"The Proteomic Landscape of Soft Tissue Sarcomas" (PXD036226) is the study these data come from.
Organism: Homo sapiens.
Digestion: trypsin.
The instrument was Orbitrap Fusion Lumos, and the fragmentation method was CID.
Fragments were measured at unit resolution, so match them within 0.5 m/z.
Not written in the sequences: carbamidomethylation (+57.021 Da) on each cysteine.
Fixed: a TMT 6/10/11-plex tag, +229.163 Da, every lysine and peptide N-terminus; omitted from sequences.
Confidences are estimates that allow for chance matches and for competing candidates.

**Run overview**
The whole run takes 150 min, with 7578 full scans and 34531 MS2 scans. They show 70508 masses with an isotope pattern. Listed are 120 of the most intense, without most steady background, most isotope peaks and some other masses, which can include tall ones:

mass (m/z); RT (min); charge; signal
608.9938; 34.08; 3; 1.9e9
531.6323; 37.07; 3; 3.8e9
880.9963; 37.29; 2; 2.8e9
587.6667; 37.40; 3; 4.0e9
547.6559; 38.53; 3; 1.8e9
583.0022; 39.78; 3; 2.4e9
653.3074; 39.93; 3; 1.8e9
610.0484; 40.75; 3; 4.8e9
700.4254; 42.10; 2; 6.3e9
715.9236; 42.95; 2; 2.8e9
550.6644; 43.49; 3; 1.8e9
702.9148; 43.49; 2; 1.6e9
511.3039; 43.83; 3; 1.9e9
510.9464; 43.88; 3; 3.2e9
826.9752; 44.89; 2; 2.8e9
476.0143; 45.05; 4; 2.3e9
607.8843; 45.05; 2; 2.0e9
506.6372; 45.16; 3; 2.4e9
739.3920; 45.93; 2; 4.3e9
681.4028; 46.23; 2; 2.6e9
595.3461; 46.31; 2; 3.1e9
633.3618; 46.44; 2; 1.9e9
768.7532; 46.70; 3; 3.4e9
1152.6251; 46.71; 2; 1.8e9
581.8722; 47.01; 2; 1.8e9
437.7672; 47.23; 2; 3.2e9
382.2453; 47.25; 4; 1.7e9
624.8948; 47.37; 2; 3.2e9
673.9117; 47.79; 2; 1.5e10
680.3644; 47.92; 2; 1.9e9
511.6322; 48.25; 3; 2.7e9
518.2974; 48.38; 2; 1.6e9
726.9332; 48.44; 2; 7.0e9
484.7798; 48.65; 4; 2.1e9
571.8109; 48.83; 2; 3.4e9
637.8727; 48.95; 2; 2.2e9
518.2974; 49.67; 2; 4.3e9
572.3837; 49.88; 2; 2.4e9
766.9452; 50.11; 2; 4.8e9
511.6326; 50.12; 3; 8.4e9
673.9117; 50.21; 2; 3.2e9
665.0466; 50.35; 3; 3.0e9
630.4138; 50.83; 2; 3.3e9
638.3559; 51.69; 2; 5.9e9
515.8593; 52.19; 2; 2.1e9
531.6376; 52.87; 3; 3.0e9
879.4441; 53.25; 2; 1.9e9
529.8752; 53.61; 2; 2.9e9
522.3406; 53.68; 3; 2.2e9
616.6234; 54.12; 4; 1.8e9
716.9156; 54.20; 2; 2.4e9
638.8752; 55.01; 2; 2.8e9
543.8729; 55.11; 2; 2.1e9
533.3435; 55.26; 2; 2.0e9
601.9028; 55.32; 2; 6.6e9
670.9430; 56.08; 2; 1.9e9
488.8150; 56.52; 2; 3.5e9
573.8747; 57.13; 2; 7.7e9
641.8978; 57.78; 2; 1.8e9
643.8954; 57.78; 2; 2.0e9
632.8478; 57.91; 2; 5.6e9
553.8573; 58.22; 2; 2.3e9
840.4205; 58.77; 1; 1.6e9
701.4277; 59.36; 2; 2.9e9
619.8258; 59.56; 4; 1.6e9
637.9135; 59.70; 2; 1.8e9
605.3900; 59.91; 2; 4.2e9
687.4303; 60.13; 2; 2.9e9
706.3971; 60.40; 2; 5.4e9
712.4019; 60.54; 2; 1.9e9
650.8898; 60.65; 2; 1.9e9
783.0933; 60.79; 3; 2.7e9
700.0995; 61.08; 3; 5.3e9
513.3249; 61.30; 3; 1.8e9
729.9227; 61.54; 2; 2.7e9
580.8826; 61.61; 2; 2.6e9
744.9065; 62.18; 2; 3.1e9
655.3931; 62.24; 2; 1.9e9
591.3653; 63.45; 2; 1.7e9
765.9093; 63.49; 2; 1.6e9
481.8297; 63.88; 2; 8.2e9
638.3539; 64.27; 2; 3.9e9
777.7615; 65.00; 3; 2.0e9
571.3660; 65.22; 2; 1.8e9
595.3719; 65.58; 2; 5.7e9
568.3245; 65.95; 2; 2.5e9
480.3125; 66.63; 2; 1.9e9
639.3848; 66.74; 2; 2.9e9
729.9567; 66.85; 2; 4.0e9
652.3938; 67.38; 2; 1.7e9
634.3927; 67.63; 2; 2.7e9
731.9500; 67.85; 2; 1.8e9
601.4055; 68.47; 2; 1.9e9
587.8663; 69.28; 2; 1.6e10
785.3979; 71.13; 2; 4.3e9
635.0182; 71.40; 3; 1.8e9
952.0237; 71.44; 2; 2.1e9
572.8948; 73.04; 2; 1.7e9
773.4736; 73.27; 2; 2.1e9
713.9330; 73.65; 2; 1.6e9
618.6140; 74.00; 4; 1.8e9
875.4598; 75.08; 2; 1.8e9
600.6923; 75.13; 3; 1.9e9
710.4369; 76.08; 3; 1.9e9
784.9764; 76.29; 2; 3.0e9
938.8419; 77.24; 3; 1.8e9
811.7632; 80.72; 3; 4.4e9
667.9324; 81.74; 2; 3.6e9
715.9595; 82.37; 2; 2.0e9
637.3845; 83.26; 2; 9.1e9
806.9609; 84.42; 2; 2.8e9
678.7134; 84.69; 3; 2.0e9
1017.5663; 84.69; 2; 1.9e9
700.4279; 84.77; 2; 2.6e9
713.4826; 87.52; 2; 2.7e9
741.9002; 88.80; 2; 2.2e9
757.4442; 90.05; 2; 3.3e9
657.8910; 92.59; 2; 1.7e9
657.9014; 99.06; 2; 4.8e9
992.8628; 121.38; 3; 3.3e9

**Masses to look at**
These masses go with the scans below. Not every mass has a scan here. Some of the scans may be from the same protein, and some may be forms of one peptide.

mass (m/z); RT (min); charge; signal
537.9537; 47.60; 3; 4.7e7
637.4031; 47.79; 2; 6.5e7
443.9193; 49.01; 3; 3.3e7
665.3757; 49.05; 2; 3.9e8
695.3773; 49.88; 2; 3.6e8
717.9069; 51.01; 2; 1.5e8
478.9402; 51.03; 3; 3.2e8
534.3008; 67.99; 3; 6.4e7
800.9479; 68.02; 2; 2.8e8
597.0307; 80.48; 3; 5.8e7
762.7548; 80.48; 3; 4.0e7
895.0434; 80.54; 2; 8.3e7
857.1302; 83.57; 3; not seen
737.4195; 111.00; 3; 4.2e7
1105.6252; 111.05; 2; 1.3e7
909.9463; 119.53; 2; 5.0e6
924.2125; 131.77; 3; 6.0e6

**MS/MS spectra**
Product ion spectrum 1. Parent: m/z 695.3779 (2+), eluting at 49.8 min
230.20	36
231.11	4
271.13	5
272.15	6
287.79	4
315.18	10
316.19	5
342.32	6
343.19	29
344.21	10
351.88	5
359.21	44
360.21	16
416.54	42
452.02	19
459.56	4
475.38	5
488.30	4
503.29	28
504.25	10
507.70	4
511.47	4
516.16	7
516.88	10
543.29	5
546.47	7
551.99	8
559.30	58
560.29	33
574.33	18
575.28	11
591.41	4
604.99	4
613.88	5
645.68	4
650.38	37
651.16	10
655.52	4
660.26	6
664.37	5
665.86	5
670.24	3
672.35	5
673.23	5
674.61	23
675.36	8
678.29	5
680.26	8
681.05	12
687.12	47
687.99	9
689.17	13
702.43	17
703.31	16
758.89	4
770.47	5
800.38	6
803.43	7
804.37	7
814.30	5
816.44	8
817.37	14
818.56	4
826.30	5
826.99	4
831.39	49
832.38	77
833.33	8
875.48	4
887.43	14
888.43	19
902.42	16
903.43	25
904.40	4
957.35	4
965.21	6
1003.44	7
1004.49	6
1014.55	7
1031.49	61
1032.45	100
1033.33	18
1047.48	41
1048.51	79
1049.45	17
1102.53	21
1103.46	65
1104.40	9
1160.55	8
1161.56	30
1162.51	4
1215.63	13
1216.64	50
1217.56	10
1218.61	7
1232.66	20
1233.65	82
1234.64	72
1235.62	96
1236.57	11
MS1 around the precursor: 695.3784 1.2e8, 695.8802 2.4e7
Ion assignments: 315.18 = a1, 343.19 = b1, 359.21 = y3, 360.21 = y3 13C, 475.38 = a2, 488.30 = y4, 503.29 = b2, 504.25 = b2 13C, 559.30 = y5, 574.33 = b3, 670.24 = y6-H2O, 702.43 = b4, 803.43 = a5, 814.30 = b5-NH3, 816.44 = y7, 831.39 = b5, 887.43 = y8, 902.42 = b6, 1014.55 = b7-NH3, 1031.49 = b7, 1047.48 = y9, 1102.53 = b8, 1215.63 = b9
Proposed sequence: LCAQEAEALR (confident)
Protein: Synemin (SYNM, O15061)

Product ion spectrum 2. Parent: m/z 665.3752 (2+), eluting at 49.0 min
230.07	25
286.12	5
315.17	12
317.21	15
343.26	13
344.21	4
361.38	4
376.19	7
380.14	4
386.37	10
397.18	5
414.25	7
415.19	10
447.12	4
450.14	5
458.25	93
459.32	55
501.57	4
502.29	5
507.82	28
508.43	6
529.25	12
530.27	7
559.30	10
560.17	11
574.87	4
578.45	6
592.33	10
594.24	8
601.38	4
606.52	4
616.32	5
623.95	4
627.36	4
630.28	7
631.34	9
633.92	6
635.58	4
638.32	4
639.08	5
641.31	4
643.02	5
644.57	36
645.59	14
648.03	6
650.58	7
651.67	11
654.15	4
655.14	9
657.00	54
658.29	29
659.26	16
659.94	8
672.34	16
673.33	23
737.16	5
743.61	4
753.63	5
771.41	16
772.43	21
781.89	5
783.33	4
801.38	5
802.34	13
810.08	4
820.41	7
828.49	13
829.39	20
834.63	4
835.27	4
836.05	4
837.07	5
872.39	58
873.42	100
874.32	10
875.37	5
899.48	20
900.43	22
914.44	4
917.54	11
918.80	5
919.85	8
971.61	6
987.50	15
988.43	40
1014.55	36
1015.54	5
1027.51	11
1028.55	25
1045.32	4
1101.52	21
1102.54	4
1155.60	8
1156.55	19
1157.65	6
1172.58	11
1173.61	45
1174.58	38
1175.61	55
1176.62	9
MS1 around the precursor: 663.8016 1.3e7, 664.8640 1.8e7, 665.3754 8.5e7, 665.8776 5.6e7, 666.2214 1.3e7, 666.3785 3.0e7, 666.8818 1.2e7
Ion assignments: 286.12 = y2-NH3, 315.17 = a1, 343.26 = b1, 414.25 = y3-NH3, 458.25 = b2, 502.29 = y4, 529.25 = b3, 559.30 = y5, 630.28 = a4, 658.29 = b4, 659.26 = b4 13C, 672.34 = y6, 771.41 = b5, 783.33 = y7-H2O, 801.38 = y7, 828.49 = b6, 872.39 = y8, 899.48 = b7, 987.50 = y9, 1027.51 = b8, 1155.60 = b9
Proposed sequence: LDAELGAQQR (confident)
Protein: Synemin (SYNM, O15061)

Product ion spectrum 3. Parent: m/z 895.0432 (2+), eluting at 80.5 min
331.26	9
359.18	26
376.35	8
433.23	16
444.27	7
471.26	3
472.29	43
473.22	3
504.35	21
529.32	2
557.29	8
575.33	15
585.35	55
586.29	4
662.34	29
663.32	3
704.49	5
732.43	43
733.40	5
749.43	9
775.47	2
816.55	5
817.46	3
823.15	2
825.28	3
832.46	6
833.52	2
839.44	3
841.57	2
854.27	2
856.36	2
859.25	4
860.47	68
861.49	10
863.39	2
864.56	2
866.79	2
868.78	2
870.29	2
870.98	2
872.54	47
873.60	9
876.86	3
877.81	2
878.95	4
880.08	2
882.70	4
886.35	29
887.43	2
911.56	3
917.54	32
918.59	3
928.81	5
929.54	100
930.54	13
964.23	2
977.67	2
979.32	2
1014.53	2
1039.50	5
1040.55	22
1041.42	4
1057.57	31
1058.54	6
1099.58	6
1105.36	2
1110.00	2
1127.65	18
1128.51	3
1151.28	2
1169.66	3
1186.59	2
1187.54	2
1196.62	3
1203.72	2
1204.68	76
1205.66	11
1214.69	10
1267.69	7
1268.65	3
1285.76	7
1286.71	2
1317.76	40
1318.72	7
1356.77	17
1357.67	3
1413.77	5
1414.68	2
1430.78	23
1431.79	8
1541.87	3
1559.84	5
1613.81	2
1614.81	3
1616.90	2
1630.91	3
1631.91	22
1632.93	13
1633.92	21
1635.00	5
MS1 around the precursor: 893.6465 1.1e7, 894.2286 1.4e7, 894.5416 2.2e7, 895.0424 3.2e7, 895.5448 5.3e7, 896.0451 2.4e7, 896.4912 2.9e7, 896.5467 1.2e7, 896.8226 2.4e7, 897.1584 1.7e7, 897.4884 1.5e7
Ion assignments: 331.26 = a1, 359.18 = b1, 376.35 = y1, 433.23 = y2, 444.27 = a2, 472.29 = b2, 473.22 = b2 13C, 504.35 = y3, 557.29 = a3 or y4-H2O, 575.33 = y4, 585.35 = b3, 586.29 = b3 13C, 662.34 = y5, 663.32 = y5 13C, 704.49 = a4, 732.43 = b4, 733.40 = b4 13C, 775.47 = y6, 832.46 = a5, 860.47 = b5, 861.49 = b5 13C, 872.54 = y7, 873.60 = y7 13C, 886.35 = parent-H2O^2, 911.56 = y8-H2O, 917.54 = b6, 918.59 = b6 13C, 929.54 = y8, 930.54 = y8 13C, 1014.53 = b7, 1039.50 = y9-H2O, 1040.55 = y9-NH3, 1041.42 = y9-NH3 13C, 1057.57 = y9, 1058.54 = y9 13C, 1127.65 = b8, 1128.51 = b8 13C, 1196.62 = b9-H2O, 1204.68 = y10, 1205.66 = y10 13C, 1214.69 = b9, 1267.69 = b10-H2O, 1285.76 = b10, 1286.71 = b10 13C, 1317.76 = y11, 1318.72 = y11 13C, 1356.77 = b11, 1357.67 = b11 13C, 1430.78 = y12, 1431.79 = y12 13C
Proposed sequence: EIIFQGPISAAGK (confident)
Protein: Synemin (SYNM, O15061)

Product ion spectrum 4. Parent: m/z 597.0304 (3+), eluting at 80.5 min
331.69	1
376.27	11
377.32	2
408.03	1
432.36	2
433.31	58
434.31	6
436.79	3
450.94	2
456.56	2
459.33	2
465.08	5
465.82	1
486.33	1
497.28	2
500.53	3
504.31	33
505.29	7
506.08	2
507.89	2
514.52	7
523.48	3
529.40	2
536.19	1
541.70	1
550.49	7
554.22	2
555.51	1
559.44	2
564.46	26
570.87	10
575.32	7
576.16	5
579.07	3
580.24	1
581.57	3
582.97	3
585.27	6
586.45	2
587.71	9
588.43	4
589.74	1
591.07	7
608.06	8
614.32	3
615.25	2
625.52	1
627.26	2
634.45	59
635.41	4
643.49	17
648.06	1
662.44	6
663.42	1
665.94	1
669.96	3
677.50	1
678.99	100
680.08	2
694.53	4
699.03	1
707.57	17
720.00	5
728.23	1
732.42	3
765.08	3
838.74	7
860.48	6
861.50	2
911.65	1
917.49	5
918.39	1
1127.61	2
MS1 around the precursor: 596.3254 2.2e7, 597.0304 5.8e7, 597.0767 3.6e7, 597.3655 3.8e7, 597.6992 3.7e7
The same neutral mass as scan 3, in a different charge state and at about the same time. Shared peaks include scan 3's b5, b6, b8, y1, y2, y3, y4 and y5.
Ion assignments: 376.27 = y1, 377.32 = y1 13C, 433.31 = y2, 434.31 = y2 13C, 436.79 = y7^2, 504.31 = y3, 505.29 = y3 13C, 507.89 = b7^2, 564.46 = b8^2, 575.32 = y4, 585.27 = b3, 586.45 = b3 13C, 608.06 = b9^2, 634.45 = b10-H2O^2, 643.49 = b10^2, 662.44 = y5, 663.42 = y5 13C, 678.99 = b11^2, 707.57 = b12^2, 732.42 = b4, 860.48 = b5, 861.50 = b5 13C, 917.49 = b6, 918.39 = b6 13C, 1127.61 = b8
Proposed sequence: EIIFQGPISAAGK (confident)
Protein: Synemin (SYNM, O15061)

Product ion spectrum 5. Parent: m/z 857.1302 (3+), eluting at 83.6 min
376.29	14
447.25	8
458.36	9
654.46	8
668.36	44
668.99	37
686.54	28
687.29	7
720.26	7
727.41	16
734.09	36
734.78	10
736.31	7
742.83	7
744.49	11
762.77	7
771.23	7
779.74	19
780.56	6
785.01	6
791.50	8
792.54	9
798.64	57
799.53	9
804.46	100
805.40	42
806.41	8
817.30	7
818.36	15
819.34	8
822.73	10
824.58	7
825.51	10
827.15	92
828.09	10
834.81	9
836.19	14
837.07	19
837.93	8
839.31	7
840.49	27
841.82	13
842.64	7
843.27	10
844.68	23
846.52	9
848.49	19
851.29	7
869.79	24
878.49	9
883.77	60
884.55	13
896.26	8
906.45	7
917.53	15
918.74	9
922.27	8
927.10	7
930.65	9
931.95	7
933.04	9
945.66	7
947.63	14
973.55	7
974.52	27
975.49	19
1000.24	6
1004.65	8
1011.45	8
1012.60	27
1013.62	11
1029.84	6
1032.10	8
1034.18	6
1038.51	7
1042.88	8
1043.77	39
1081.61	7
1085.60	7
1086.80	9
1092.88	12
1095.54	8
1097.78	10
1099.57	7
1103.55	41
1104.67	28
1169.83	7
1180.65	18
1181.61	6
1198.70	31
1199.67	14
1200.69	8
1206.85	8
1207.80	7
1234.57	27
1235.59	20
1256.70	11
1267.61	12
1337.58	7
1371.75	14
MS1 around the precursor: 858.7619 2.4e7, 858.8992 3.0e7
Ion assignments: 668.36 = b11^2, 686.54 = y13^2, 727.41 = b5, 734.09 = b12^2, 798.64 = b13^2, 804.46 = y8, 805.40 = y8 13C, 827.15 = b14^2, 837.07 = y16^2, 840.49 = b6, 883.77 = b15^2, 917.53 = y9, 922.27 = y18^2, 931.95 = b16^2, 974.52 = y10, 975.49 = y10 13C, 1000.24 = y20^2, 1012.60 = b8, 1013.62 = b8 13C, 1038.51 = b19-H2O^2, 1081.61 = b9-H2O, 1085.60 = y11-H2O, 1099.57 = b9, 1103.55 = y11, 1104.67 = y11 13C, 1180.65 = b10-H2O, 1181.61 = b10-H2O 13C, 1198.70 = b10, 1199.67 = b10 13C, 1234.57 = y12, 1235.59 = y12 13C, 1371.75 = y13
Proposed sequence: VELGVIGDSVHMEGLPGSSTSIR (confident)
Protein: Synemin (SYNM, O15061)

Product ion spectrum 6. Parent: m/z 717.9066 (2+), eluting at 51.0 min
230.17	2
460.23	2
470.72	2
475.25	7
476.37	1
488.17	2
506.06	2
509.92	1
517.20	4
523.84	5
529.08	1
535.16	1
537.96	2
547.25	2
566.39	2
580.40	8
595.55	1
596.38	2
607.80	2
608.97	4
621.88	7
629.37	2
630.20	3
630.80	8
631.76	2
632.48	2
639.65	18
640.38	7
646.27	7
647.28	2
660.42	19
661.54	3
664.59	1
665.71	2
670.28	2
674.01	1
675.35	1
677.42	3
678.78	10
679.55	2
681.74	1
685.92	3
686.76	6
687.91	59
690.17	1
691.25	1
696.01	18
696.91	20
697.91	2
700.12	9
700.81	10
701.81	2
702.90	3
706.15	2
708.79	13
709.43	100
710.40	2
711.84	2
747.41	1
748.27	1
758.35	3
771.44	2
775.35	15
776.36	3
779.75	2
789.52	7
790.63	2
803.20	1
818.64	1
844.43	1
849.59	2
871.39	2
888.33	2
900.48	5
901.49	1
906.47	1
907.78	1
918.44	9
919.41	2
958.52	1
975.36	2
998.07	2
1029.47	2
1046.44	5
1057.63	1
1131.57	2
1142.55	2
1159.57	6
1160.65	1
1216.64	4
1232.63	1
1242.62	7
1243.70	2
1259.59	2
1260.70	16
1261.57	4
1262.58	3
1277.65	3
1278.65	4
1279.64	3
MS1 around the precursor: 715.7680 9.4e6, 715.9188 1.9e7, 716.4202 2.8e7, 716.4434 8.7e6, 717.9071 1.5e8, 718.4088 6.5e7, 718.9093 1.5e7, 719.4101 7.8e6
Ion assignments: 517.20 = b2, 547.25 = y5, 580.40 = b8^2, 646.27 = b3, 647.28 = b3 13C, 660.42 = y6, 661.54 = y6 13C, 708.79 = parent-H2O^2, 758.35 = b4-NH3, 775.35 = b4, 776.36 = b4 13C, 789.52 = y7, 790.63 = y7 13C, 888.33 = b5, 900.48 = y8-H2O, 918.44 = y8, 919.41 = y8 13C, 1029.47 = b7-NH3, 1046.44 = b7, 1159.57 = b8, 1160.65 = b8 13C, 1242.62 = b9-H2O, 1260.70 = b9, 1261.57 = b9 13C
Proposed sequence: MREELSALTR (confident)
Protein: Synemin (SYNM, O15061)

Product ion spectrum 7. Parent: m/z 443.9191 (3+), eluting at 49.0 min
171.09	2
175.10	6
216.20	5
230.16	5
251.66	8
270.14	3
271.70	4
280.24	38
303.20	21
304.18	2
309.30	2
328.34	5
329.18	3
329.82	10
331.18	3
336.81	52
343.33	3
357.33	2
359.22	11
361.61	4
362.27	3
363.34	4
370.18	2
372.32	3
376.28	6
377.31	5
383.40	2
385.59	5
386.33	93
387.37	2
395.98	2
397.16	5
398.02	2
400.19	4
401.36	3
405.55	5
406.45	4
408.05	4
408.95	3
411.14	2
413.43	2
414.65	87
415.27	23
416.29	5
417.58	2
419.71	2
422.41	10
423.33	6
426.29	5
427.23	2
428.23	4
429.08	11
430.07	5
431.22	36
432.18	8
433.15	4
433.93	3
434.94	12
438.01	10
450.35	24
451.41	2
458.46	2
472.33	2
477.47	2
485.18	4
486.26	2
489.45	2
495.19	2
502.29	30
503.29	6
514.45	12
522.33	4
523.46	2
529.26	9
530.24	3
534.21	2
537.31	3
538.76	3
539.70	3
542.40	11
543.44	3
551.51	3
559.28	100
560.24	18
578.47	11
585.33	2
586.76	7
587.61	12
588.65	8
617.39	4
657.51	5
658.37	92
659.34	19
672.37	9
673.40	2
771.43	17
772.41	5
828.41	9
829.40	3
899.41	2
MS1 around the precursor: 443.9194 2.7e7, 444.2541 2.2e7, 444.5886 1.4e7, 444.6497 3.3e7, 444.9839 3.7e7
Same neutral mass as scan 2, at another charge and at about the same time. The peaks in common include that scan's b3, b4, b5, b6, b7, y4, y5 and y6.
Ion assignments: 175.10 = y1, 280.24 = y5^2, 303.20 = y2, 329.82 = b4^2, 336.81 = y6^2, 343.33 = b1, 386.33 = b5^2, 414.65 = b6^2, 431.22 = y3, 432.18 = y3 13C, 438.01 = parent-H2O^3, 450.35 = b7^2, 502.29 = y4, 503.29 = y4 13C, 514.45 = b8^2, 529.26 = b3, 530.24 = b3 13C, 559.28 = y5, 560.24 = y5 13C, 578.47 = b9^2, 658.37 = b4, 659.34 = b4 13C, 672.37 = y6, 673.40 = y6 13C, 771.43 = b5, 772.41 = b5 13C, 828.41 = b6, 829.40 = b6 13C, 899.41 = b7
Proposed sequence: LDAELGAQQR (confident)
Protein: Synemin (SYNM, O15061)

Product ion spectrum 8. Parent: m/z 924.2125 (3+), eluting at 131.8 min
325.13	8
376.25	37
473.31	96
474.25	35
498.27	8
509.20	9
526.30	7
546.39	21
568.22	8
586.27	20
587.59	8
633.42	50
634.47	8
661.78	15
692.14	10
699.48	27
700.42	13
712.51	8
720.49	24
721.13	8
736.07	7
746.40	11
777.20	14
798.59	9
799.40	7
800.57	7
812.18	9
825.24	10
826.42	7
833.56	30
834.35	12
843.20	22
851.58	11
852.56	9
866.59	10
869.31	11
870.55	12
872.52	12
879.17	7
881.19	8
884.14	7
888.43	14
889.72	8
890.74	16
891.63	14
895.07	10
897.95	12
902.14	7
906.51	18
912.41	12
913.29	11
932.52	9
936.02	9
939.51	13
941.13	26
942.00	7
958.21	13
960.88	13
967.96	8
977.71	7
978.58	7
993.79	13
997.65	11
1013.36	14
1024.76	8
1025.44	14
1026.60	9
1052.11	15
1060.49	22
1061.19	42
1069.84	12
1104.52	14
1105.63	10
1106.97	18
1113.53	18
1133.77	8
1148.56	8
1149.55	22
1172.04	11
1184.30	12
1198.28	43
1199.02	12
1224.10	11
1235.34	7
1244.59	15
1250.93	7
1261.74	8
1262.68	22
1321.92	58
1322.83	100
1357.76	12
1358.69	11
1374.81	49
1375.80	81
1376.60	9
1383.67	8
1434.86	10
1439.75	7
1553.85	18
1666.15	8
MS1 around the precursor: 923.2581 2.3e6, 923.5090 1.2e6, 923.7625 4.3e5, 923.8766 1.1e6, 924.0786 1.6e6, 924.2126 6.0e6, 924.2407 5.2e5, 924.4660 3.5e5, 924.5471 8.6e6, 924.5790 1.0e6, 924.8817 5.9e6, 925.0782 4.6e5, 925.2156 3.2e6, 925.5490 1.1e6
Ion assignments: 376.25 = y1, 546.39 = y3, 633.42 = y4, 634.47 = y4 13C, 720.49 = b11^2, 746.40 = y5, 777.20 = b12^2, 833.56 = y6, 872.52 = y7-H2O, 941.13 = b15^2, 977.71 = y8, 1013.36 = b17^2, 1069.84 = b18^2, 1105.63 = y9, 1198.28 = b21^2, 1439.75 = b11
Proposed sequence: EQLLEALQDLGLLQSGSISGLK (fairly confident)
Protein: U8 snoRNA-decapping enzyme (NUDT16, Q96DE0)

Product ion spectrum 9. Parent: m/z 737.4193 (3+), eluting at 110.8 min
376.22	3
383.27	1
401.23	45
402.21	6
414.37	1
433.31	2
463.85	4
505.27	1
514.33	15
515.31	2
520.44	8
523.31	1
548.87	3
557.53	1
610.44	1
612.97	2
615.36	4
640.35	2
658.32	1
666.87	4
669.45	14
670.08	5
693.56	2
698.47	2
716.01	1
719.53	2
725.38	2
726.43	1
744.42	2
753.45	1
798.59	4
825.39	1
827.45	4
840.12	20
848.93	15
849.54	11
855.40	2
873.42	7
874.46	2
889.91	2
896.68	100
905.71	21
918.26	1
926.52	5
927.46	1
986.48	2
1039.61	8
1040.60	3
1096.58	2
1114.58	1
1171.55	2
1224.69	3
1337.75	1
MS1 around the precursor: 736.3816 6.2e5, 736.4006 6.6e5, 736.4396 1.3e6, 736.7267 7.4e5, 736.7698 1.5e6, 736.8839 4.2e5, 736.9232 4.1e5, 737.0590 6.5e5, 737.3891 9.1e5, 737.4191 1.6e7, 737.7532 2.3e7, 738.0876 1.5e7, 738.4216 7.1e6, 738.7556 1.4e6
Ion assignments: 401.23 = y3, 402.21 = y3 13C, 514.33 = y4, 515.31 = y4 13C, 612.97 = b9^2, 615.36 = y5, 669.45 = b10^2, 698.47 = b4, 744.42 = y6, 798.59 = b12^2, 827.45 = b5, 840.12 = b13-H2O^2, 848.93 = b13^2, 873.42 = y7, 874.46 = y7 13C, 896.68 = b14-H2O^2, 905.71 = b14^2, 926.52 = b6, 927.46 = b6 13C, 986.48 = y8, 1039.61 = b7, 1040.60 = b7 13C, 1114.58 = y9, 1171.55 = y10, 1224.69 = b9, 1337.75 = b10
Proposed sequence: QQLVEVIGQLEETLPER (confident)
Protein: Synemin (SYNM, O15061)

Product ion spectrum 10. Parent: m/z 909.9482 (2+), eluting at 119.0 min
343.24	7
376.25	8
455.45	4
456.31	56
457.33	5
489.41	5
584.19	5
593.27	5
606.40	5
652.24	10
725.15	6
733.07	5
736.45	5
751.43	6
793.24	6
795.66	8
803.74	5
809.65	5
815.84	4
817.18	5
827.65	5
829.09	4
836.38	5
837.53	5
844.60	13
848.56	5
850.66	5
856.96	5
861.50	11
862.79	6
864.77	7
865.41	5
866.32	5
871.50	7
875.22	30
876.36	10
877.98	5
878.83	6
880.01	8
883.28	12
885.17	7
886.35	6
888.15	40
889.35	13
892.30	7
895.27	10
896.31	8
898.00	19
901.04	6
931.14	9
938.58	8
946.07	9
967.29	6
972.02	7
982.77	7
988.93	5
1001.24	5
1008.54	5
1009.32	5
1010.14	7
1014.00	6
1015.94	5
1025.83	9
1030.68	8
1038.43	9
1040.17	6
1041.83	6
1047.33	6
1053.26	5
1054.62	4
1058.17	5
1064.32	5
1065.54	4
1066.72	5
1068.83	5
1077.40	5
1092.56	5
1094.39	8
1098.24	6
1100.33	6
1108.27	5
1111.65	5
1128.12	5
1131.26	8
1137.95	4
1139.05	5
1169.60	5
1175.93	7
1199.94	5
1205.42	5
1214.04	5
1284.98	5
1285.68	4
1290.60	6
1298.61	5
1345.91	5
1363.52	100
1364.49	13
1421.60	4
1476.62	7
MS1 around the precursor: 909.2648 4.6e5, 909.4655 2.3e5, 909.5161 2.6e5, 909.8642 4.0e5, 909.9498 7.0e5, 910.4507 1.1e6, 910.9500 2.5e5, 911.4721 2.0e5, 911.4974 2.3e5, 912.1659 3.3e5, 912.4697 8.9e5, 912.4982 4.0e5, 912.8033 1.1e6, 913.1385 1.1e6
Ion assignments: no ion series assigned
Proposed sequence: none found

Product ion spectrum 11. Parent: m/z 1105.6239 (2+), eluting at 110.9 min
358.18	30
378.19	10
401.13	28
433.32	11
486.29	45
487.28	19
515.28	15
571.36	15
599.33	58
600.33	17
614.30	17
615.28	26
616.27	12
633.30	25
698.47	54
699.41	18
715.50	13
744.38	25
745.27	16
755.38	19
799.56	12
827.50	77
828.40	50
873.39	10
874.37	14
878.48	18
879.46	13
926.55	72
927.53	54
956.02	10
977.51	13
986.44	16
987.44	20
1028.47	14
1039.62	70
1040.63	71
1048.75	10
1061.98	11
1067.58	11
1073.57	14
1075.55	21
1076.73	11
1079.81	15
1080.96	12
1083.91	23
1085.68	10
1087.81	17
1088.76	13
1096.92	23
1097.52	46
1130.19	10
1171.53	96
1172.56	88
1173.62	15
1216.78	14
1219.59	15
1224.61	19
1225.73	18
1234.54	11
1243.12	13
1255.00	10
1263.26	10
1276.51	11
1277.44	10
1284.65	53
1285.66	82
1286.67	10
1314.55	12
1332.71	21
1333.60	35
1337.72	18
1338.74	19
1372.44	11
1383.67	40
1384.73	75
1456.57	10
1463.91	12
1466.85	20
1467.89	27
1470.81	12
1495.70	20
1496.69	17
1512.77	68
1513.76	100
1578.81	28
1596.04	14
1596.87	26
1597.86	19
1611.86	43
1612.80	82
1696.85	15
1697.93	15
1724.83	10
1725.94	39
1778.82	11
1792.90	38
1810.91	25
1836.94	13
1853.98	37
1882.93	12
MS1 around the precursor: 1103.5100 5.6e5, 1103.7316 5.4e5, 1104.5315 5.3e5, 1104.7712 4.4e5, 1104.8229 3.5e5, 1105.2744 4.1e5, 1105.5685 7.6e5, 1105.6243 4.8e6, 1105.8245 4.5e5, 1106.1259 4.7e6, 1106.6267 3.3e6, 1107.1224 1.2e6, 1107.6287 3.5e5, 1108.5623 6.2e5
The same neutral mass as scan 9, in a different charge state and at about the same time. Shared peaks include scan 9's b9, b10, y3, y5, y6, y7, y8 and y10.
Ion assignments: 358.18 = b1, 401.13 = y3, 486.29 = b2, 487.28 = b2 13C, 571.36 = a3, 599.33 = b3, 600.33 = b3 13C, 615.28 = y5, 616.27 = y5 13C, 698.47 = b4, 699.41 = b4 13C, 744.38 = y6, 745.27 = y6 13C, 799.56 = a5, 827.50 = b5, 828.40 = b5 13C, 873.39 = y7, 926.55 = b6, 927.53 = b6 13C, 986.44 = y8, 1039.62 = b7, 1171.53 = y10, 1172.56 = y10 13C, 1224.61 = b9, 1225.73 = b9 13C, 1284.65 = y11, 1337.72 = b10, 1383.67 = y12, 1466.85 = b11, 1495.70 = y13-NH3, 1496.69 = y13-NH3 13C, 1512.77 = y13, 1578.81 = b12-NH3, 1611.86 = y14, 1696.85 = b13, 1697.93 = b13 13C, 1724.83 = y15
Proposed sequence: QQLVEVIGQLEETLPER (confident)
Protein: Synemin (SYNM, O15061)

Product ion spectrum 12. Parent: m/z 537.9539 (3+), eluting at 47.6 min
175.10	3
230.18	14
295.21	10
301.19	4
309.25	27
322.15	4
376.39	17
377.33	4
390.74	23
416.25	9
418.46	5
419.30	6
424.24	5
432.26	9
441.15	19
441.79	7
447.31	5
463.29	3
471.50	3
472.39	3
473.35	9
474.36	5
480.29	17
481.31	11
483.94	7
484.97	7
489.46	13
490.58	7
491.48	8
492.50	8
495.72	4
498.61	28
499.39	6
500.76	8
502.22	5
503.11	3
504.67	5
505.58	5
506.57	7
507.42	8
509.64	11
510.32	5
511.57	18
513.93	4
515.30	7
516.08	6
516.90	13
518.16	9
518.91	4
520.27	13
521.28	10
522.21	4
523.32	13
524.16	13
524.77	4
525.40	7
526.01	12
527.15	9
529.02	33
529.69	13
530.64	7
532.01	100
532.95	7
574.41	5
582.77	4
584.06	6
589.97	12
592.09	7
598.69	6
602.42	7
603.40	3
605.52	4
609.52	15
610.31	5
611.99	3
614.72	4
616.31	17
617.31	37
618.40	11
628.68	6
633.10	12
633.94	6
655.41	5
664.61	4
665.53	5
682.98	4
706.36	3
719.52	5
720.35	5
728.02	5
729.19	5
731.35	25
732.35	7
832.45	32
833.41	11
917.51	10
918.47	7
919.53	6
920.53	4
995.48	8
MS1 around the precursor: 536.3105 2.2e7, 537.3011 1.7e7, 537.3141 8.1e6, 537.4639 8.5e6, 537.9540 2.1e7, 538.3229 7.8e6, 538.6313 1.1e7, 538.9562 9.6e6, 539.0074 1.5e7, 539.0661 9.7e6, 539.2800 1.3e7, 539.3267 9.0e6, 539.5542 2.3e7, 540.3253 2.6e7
Ion assignments: 175.10 = y1, 390.74 = b4^2, 416.25 = y3, 432.26 = b5-H2O^2, 441.15 = b5^2, 480.29 = b2, 498.61 = b6^2 or y8^2, 532.01 = parent-H2O^3, 589.97 = b8-H2O^2, 616.31 = y5, 617.31 = b3, 618.40 = b3 13C, 731.35 = y6, 732.35 = y6 13C, 832.45 = y7, 833.41 = y7 13C, 995.48 = y8
Proposed sequence: SYHYTDSLLQR (confident)
Protein: Synemin (SYNM, O15061)

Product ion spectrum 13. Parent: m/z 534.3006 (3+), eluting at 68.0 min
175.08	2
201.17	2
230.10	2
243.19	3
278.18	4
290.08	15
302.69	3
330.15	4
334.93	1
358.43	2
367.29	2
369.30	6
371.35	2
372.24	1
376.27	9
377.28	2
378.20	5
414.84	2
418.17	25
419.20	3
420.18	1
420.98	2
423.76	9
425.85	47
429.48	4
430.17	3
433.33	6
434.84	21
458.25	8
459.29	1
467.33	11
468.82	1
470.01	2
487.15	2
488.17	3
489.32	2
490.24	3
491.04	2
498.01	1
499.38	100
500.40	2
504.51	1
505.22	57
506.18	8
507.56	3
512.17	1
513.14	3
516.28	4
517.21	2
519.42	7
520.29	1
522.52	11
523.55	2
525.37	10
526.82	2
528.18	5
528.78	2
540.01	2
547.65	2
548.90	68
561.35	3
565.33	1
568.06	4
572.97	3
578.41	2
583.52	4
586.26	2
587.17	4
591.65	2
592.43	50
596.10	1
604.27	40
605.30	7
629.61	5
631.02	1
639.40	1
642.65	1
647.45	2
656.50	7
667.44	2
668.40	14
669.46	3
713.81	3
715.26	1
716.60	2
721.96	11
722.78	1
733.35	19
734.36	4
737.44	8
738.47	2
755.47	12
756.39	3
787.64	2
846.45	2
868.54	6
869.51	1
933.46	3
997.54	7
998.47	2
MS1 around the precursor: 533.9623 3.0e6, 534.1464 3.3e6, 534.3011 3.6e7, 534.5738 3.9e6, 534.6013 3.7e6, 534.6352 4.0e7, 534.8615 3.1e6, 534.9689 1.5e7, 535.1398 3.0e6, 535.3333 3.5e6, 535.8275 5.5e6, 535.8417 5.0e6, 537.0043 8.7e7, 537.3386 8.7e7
Ion assignments: 175.08 = y1, 290.08 = y2, 367.29 = y6^2, 418.17 = y3, 419.20 = y3 13C, 423.76 = y7^2, 425.85 = b6-H2O^2, 434.84 = b6^2, 458.25 = b2, 459.29 = b2 13C, 467.33 = y8^2, 488.17 = y4-NH3, 499.38 = b7^2, 505.22 = y4, 506.18 = y4 13C, 548.90 = b8^2, 592.43 = b9^2, 604.27 = y5, 605.30 = y5 13C, 668.40 = b4, 669.46 = b4 13C, 733.35 = y6, 734.36 = y6 13C, 737.44 = b5-H2O, 738.47 = b5-H2O 13C, 755.47 = b5, 756.39 = b5 13C, 868.54 = b6, 869.51 = b6 13C, 933.46 = y8, 997.54 = b7, 998.47 = b7 13C
Proposed sequence: EVPISLEVSQDR (confident)
Protein: Synemin (SYNM, O15061)

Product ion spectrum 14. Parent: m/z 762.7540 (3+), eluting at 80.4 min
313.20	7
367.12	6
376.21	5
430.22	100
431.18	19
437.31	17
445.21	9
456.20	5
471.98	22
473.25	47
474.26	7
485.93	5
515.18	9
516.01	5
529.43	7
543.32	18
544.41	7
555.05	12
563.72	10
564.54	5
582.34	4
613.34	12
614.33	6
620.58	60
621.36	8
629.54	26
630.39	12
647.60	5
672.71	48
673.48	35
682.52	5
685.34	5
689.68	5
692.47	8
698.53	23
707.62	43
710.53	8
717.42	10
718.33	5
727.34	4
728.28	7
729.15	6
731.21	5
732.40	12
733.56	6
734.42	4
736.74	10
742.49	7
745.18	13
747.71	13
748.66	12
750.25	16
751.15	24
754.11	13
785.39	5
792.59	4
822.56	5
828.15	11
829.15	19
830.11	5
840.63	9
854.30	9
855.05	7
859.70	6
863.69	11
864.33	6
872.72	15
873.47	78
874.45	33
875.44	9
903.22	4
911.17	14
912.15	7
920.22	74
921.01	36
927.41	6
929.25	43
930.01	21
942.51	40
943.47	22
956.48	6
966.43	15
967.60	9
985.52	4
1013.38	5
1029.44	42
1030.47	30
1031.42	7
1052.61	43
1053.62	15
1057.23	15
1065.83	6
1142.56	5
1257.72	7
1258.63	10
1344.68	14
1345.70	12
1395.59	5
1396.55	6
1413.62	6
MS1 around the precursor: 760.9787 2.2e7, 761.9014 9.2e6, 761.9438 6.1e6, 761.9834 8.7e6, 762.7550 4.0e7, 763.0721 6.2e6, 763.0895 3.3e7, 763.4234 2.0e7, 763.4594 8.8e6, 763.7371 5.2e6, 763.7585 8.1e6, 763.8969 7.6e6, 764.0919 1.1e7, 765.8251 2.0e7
Ion assignments: 430.22 = y4, 431.18 = y4 13C, 445.21 = b3, 471.98 = y9^2, 515.18 = y10^2, 543.32 = y5, 544.41 = y5 13C, 613.34 = b5, 614.33 = b5 13C, 620.58 = b11-H2O^2, 629.54 = b11^2, 630.39 = y6, 672.71 = b12^2, 698.53 = y14-H2O^2, 707.62 = y14^2, 717.42 = y7, 718.33 = y7 13C, 732.40 = a6, 785.39 = b14^2, 829.15 = b15^2, 872.72 = b16^2 or y17^2, 873.47 = b7, 874.45 = b7 13C, 920.22 = b17-H2O^2, 929.25 = b17^2, 942.51 = y9, 943.47 = y9 13C, 1029.44 = y10, 1030.47 = y10 13C, 1142.56 = y11, 1257.72 = b11, 1344.68 = b12, 1345.70 = b12 13C, 1413.62 = y14
Proposed sequence: GGTPAFLPSSLSPQSSLPASR (confident)
Protein: PDZ and LIM domain protein 2 (PDLIM2, Q96JY6)

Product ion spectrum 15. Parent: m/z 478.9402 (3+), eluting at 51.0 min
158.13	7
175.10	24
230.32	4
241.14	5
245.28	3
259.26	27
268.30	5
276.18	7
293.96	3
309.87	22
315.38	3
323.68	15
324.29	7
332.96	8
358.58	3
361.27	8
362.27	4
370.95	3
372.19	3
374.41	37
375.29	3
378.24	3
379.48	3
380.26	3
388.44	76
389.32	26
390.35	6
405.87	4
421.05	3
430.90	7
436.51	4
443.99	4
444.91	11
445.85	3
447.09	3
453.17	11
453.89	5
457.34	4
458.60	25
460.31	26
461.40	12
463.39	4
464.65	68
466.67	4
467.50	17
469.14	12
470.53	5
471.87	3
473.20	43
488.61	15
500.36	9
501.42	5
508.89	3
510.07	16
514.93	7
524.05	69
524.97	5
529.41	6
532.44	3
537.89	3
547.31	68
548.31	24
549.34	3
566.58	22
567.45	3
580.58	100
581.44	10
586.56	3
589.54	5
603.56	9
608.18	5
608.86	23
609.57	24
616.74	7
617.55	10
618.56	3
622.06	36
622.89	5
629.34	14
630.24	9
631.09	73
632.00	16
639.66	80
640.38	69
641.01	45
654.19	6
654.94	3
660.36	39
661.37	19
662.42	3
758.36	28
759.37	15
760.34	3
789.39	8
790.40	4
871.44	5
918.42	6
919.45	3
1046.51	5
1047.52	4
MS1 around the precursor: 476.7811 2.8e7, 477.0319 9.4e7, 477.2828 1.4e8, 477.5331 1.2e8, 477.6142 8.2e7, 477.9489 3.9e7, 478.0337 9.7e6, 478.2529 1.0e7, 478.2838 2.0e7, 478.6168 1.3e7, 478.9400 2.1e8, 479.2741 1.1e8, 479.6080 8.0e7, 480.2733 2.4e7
The same neutral mass as scan 6, at another charge and at about the same time. Shared peaks include scan 6's b7, b8^2, y5, y6, y7 and y8.
Ion assignments: 175.10 = y1, 259.26 = b2^2, 276.18 = y2, 323.68 = b3^2, 361.27 = b1, 388.44 = b4^2, 444.91 = b5^2, 460.31 = y4, 473.20 = parent-H2O^3, 488.61 = b6^2, 500.36 = b2-NH3, 524.05 = b7^2, 537.89 = y9^2, 547.31 = y5, 548.31 = y5 13C, 580.58 = b8^2, 622.06 = b9-H2O^2, 629.34 = b3-NH3, 631.09 = b9^2, 660.36 = y6, 661.37 = y6 13C, 758.36 = b4-NH3, 759.37 = b4-NH3 13C, 789.39 = y7, 790.40 = y7 13C, 918.42 = y8, 919.45 = y8 13C, 1046.51 = b7, 1047.52 = b7 13C
Proposed sequence: MREELSALTR (confident)
Protein: Synemin (SYNM, O15061)

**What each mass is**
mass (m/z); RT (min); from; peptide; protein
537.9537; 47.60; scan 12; SYHYTDSLLQR; SYNM
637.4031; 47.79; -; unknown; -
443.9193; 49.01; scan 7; LDAELGAQQR; SYNM
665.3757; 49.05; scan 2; LDAELGAQQR; SYNM
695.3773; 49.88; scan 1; LCAQEAEALR; SYNM
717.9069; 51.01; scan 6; MREELSALTR; SYNM
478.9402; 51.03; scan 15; MREELSALTR; SYNM
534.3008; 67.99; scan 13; EVPISLEVSQDR; SYNM
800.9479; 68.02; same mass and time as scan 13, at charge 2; EVPISLEVSQDR; SYNM
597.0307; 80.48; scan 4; EIIFQGPISAAGK; SYNM
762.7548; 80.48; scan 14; GGTPAFLPSSLSPQSSLPASR; PDLIM2
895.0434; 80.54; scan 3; EIIFQGPISAAGK; SYNM
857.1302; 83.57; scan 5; VELGVIGDSVHMEGLPGSSTSIR; SYNM
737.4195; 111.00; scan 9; QQLVEVIGQLEETLPER; SYNM
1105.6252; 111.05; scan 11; QQLVEVIGQLEETLPER; SYNM
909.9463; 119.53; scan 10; unknown; -
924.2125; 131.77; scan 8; EQLLEALQDLGLLQSGSISGLK; NUDT16

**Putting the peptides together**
- Scans 1, 2, 3, 4, 5, 6, 7, 9, 11, 12, 13 and 15: 8 peptides of Synemin (SYNM, O15061). These scans cover residues 109-118, 229-238, 341-351, 576-587, 947-973, 1233-1245 and 1287-1309 of its 1565 residues.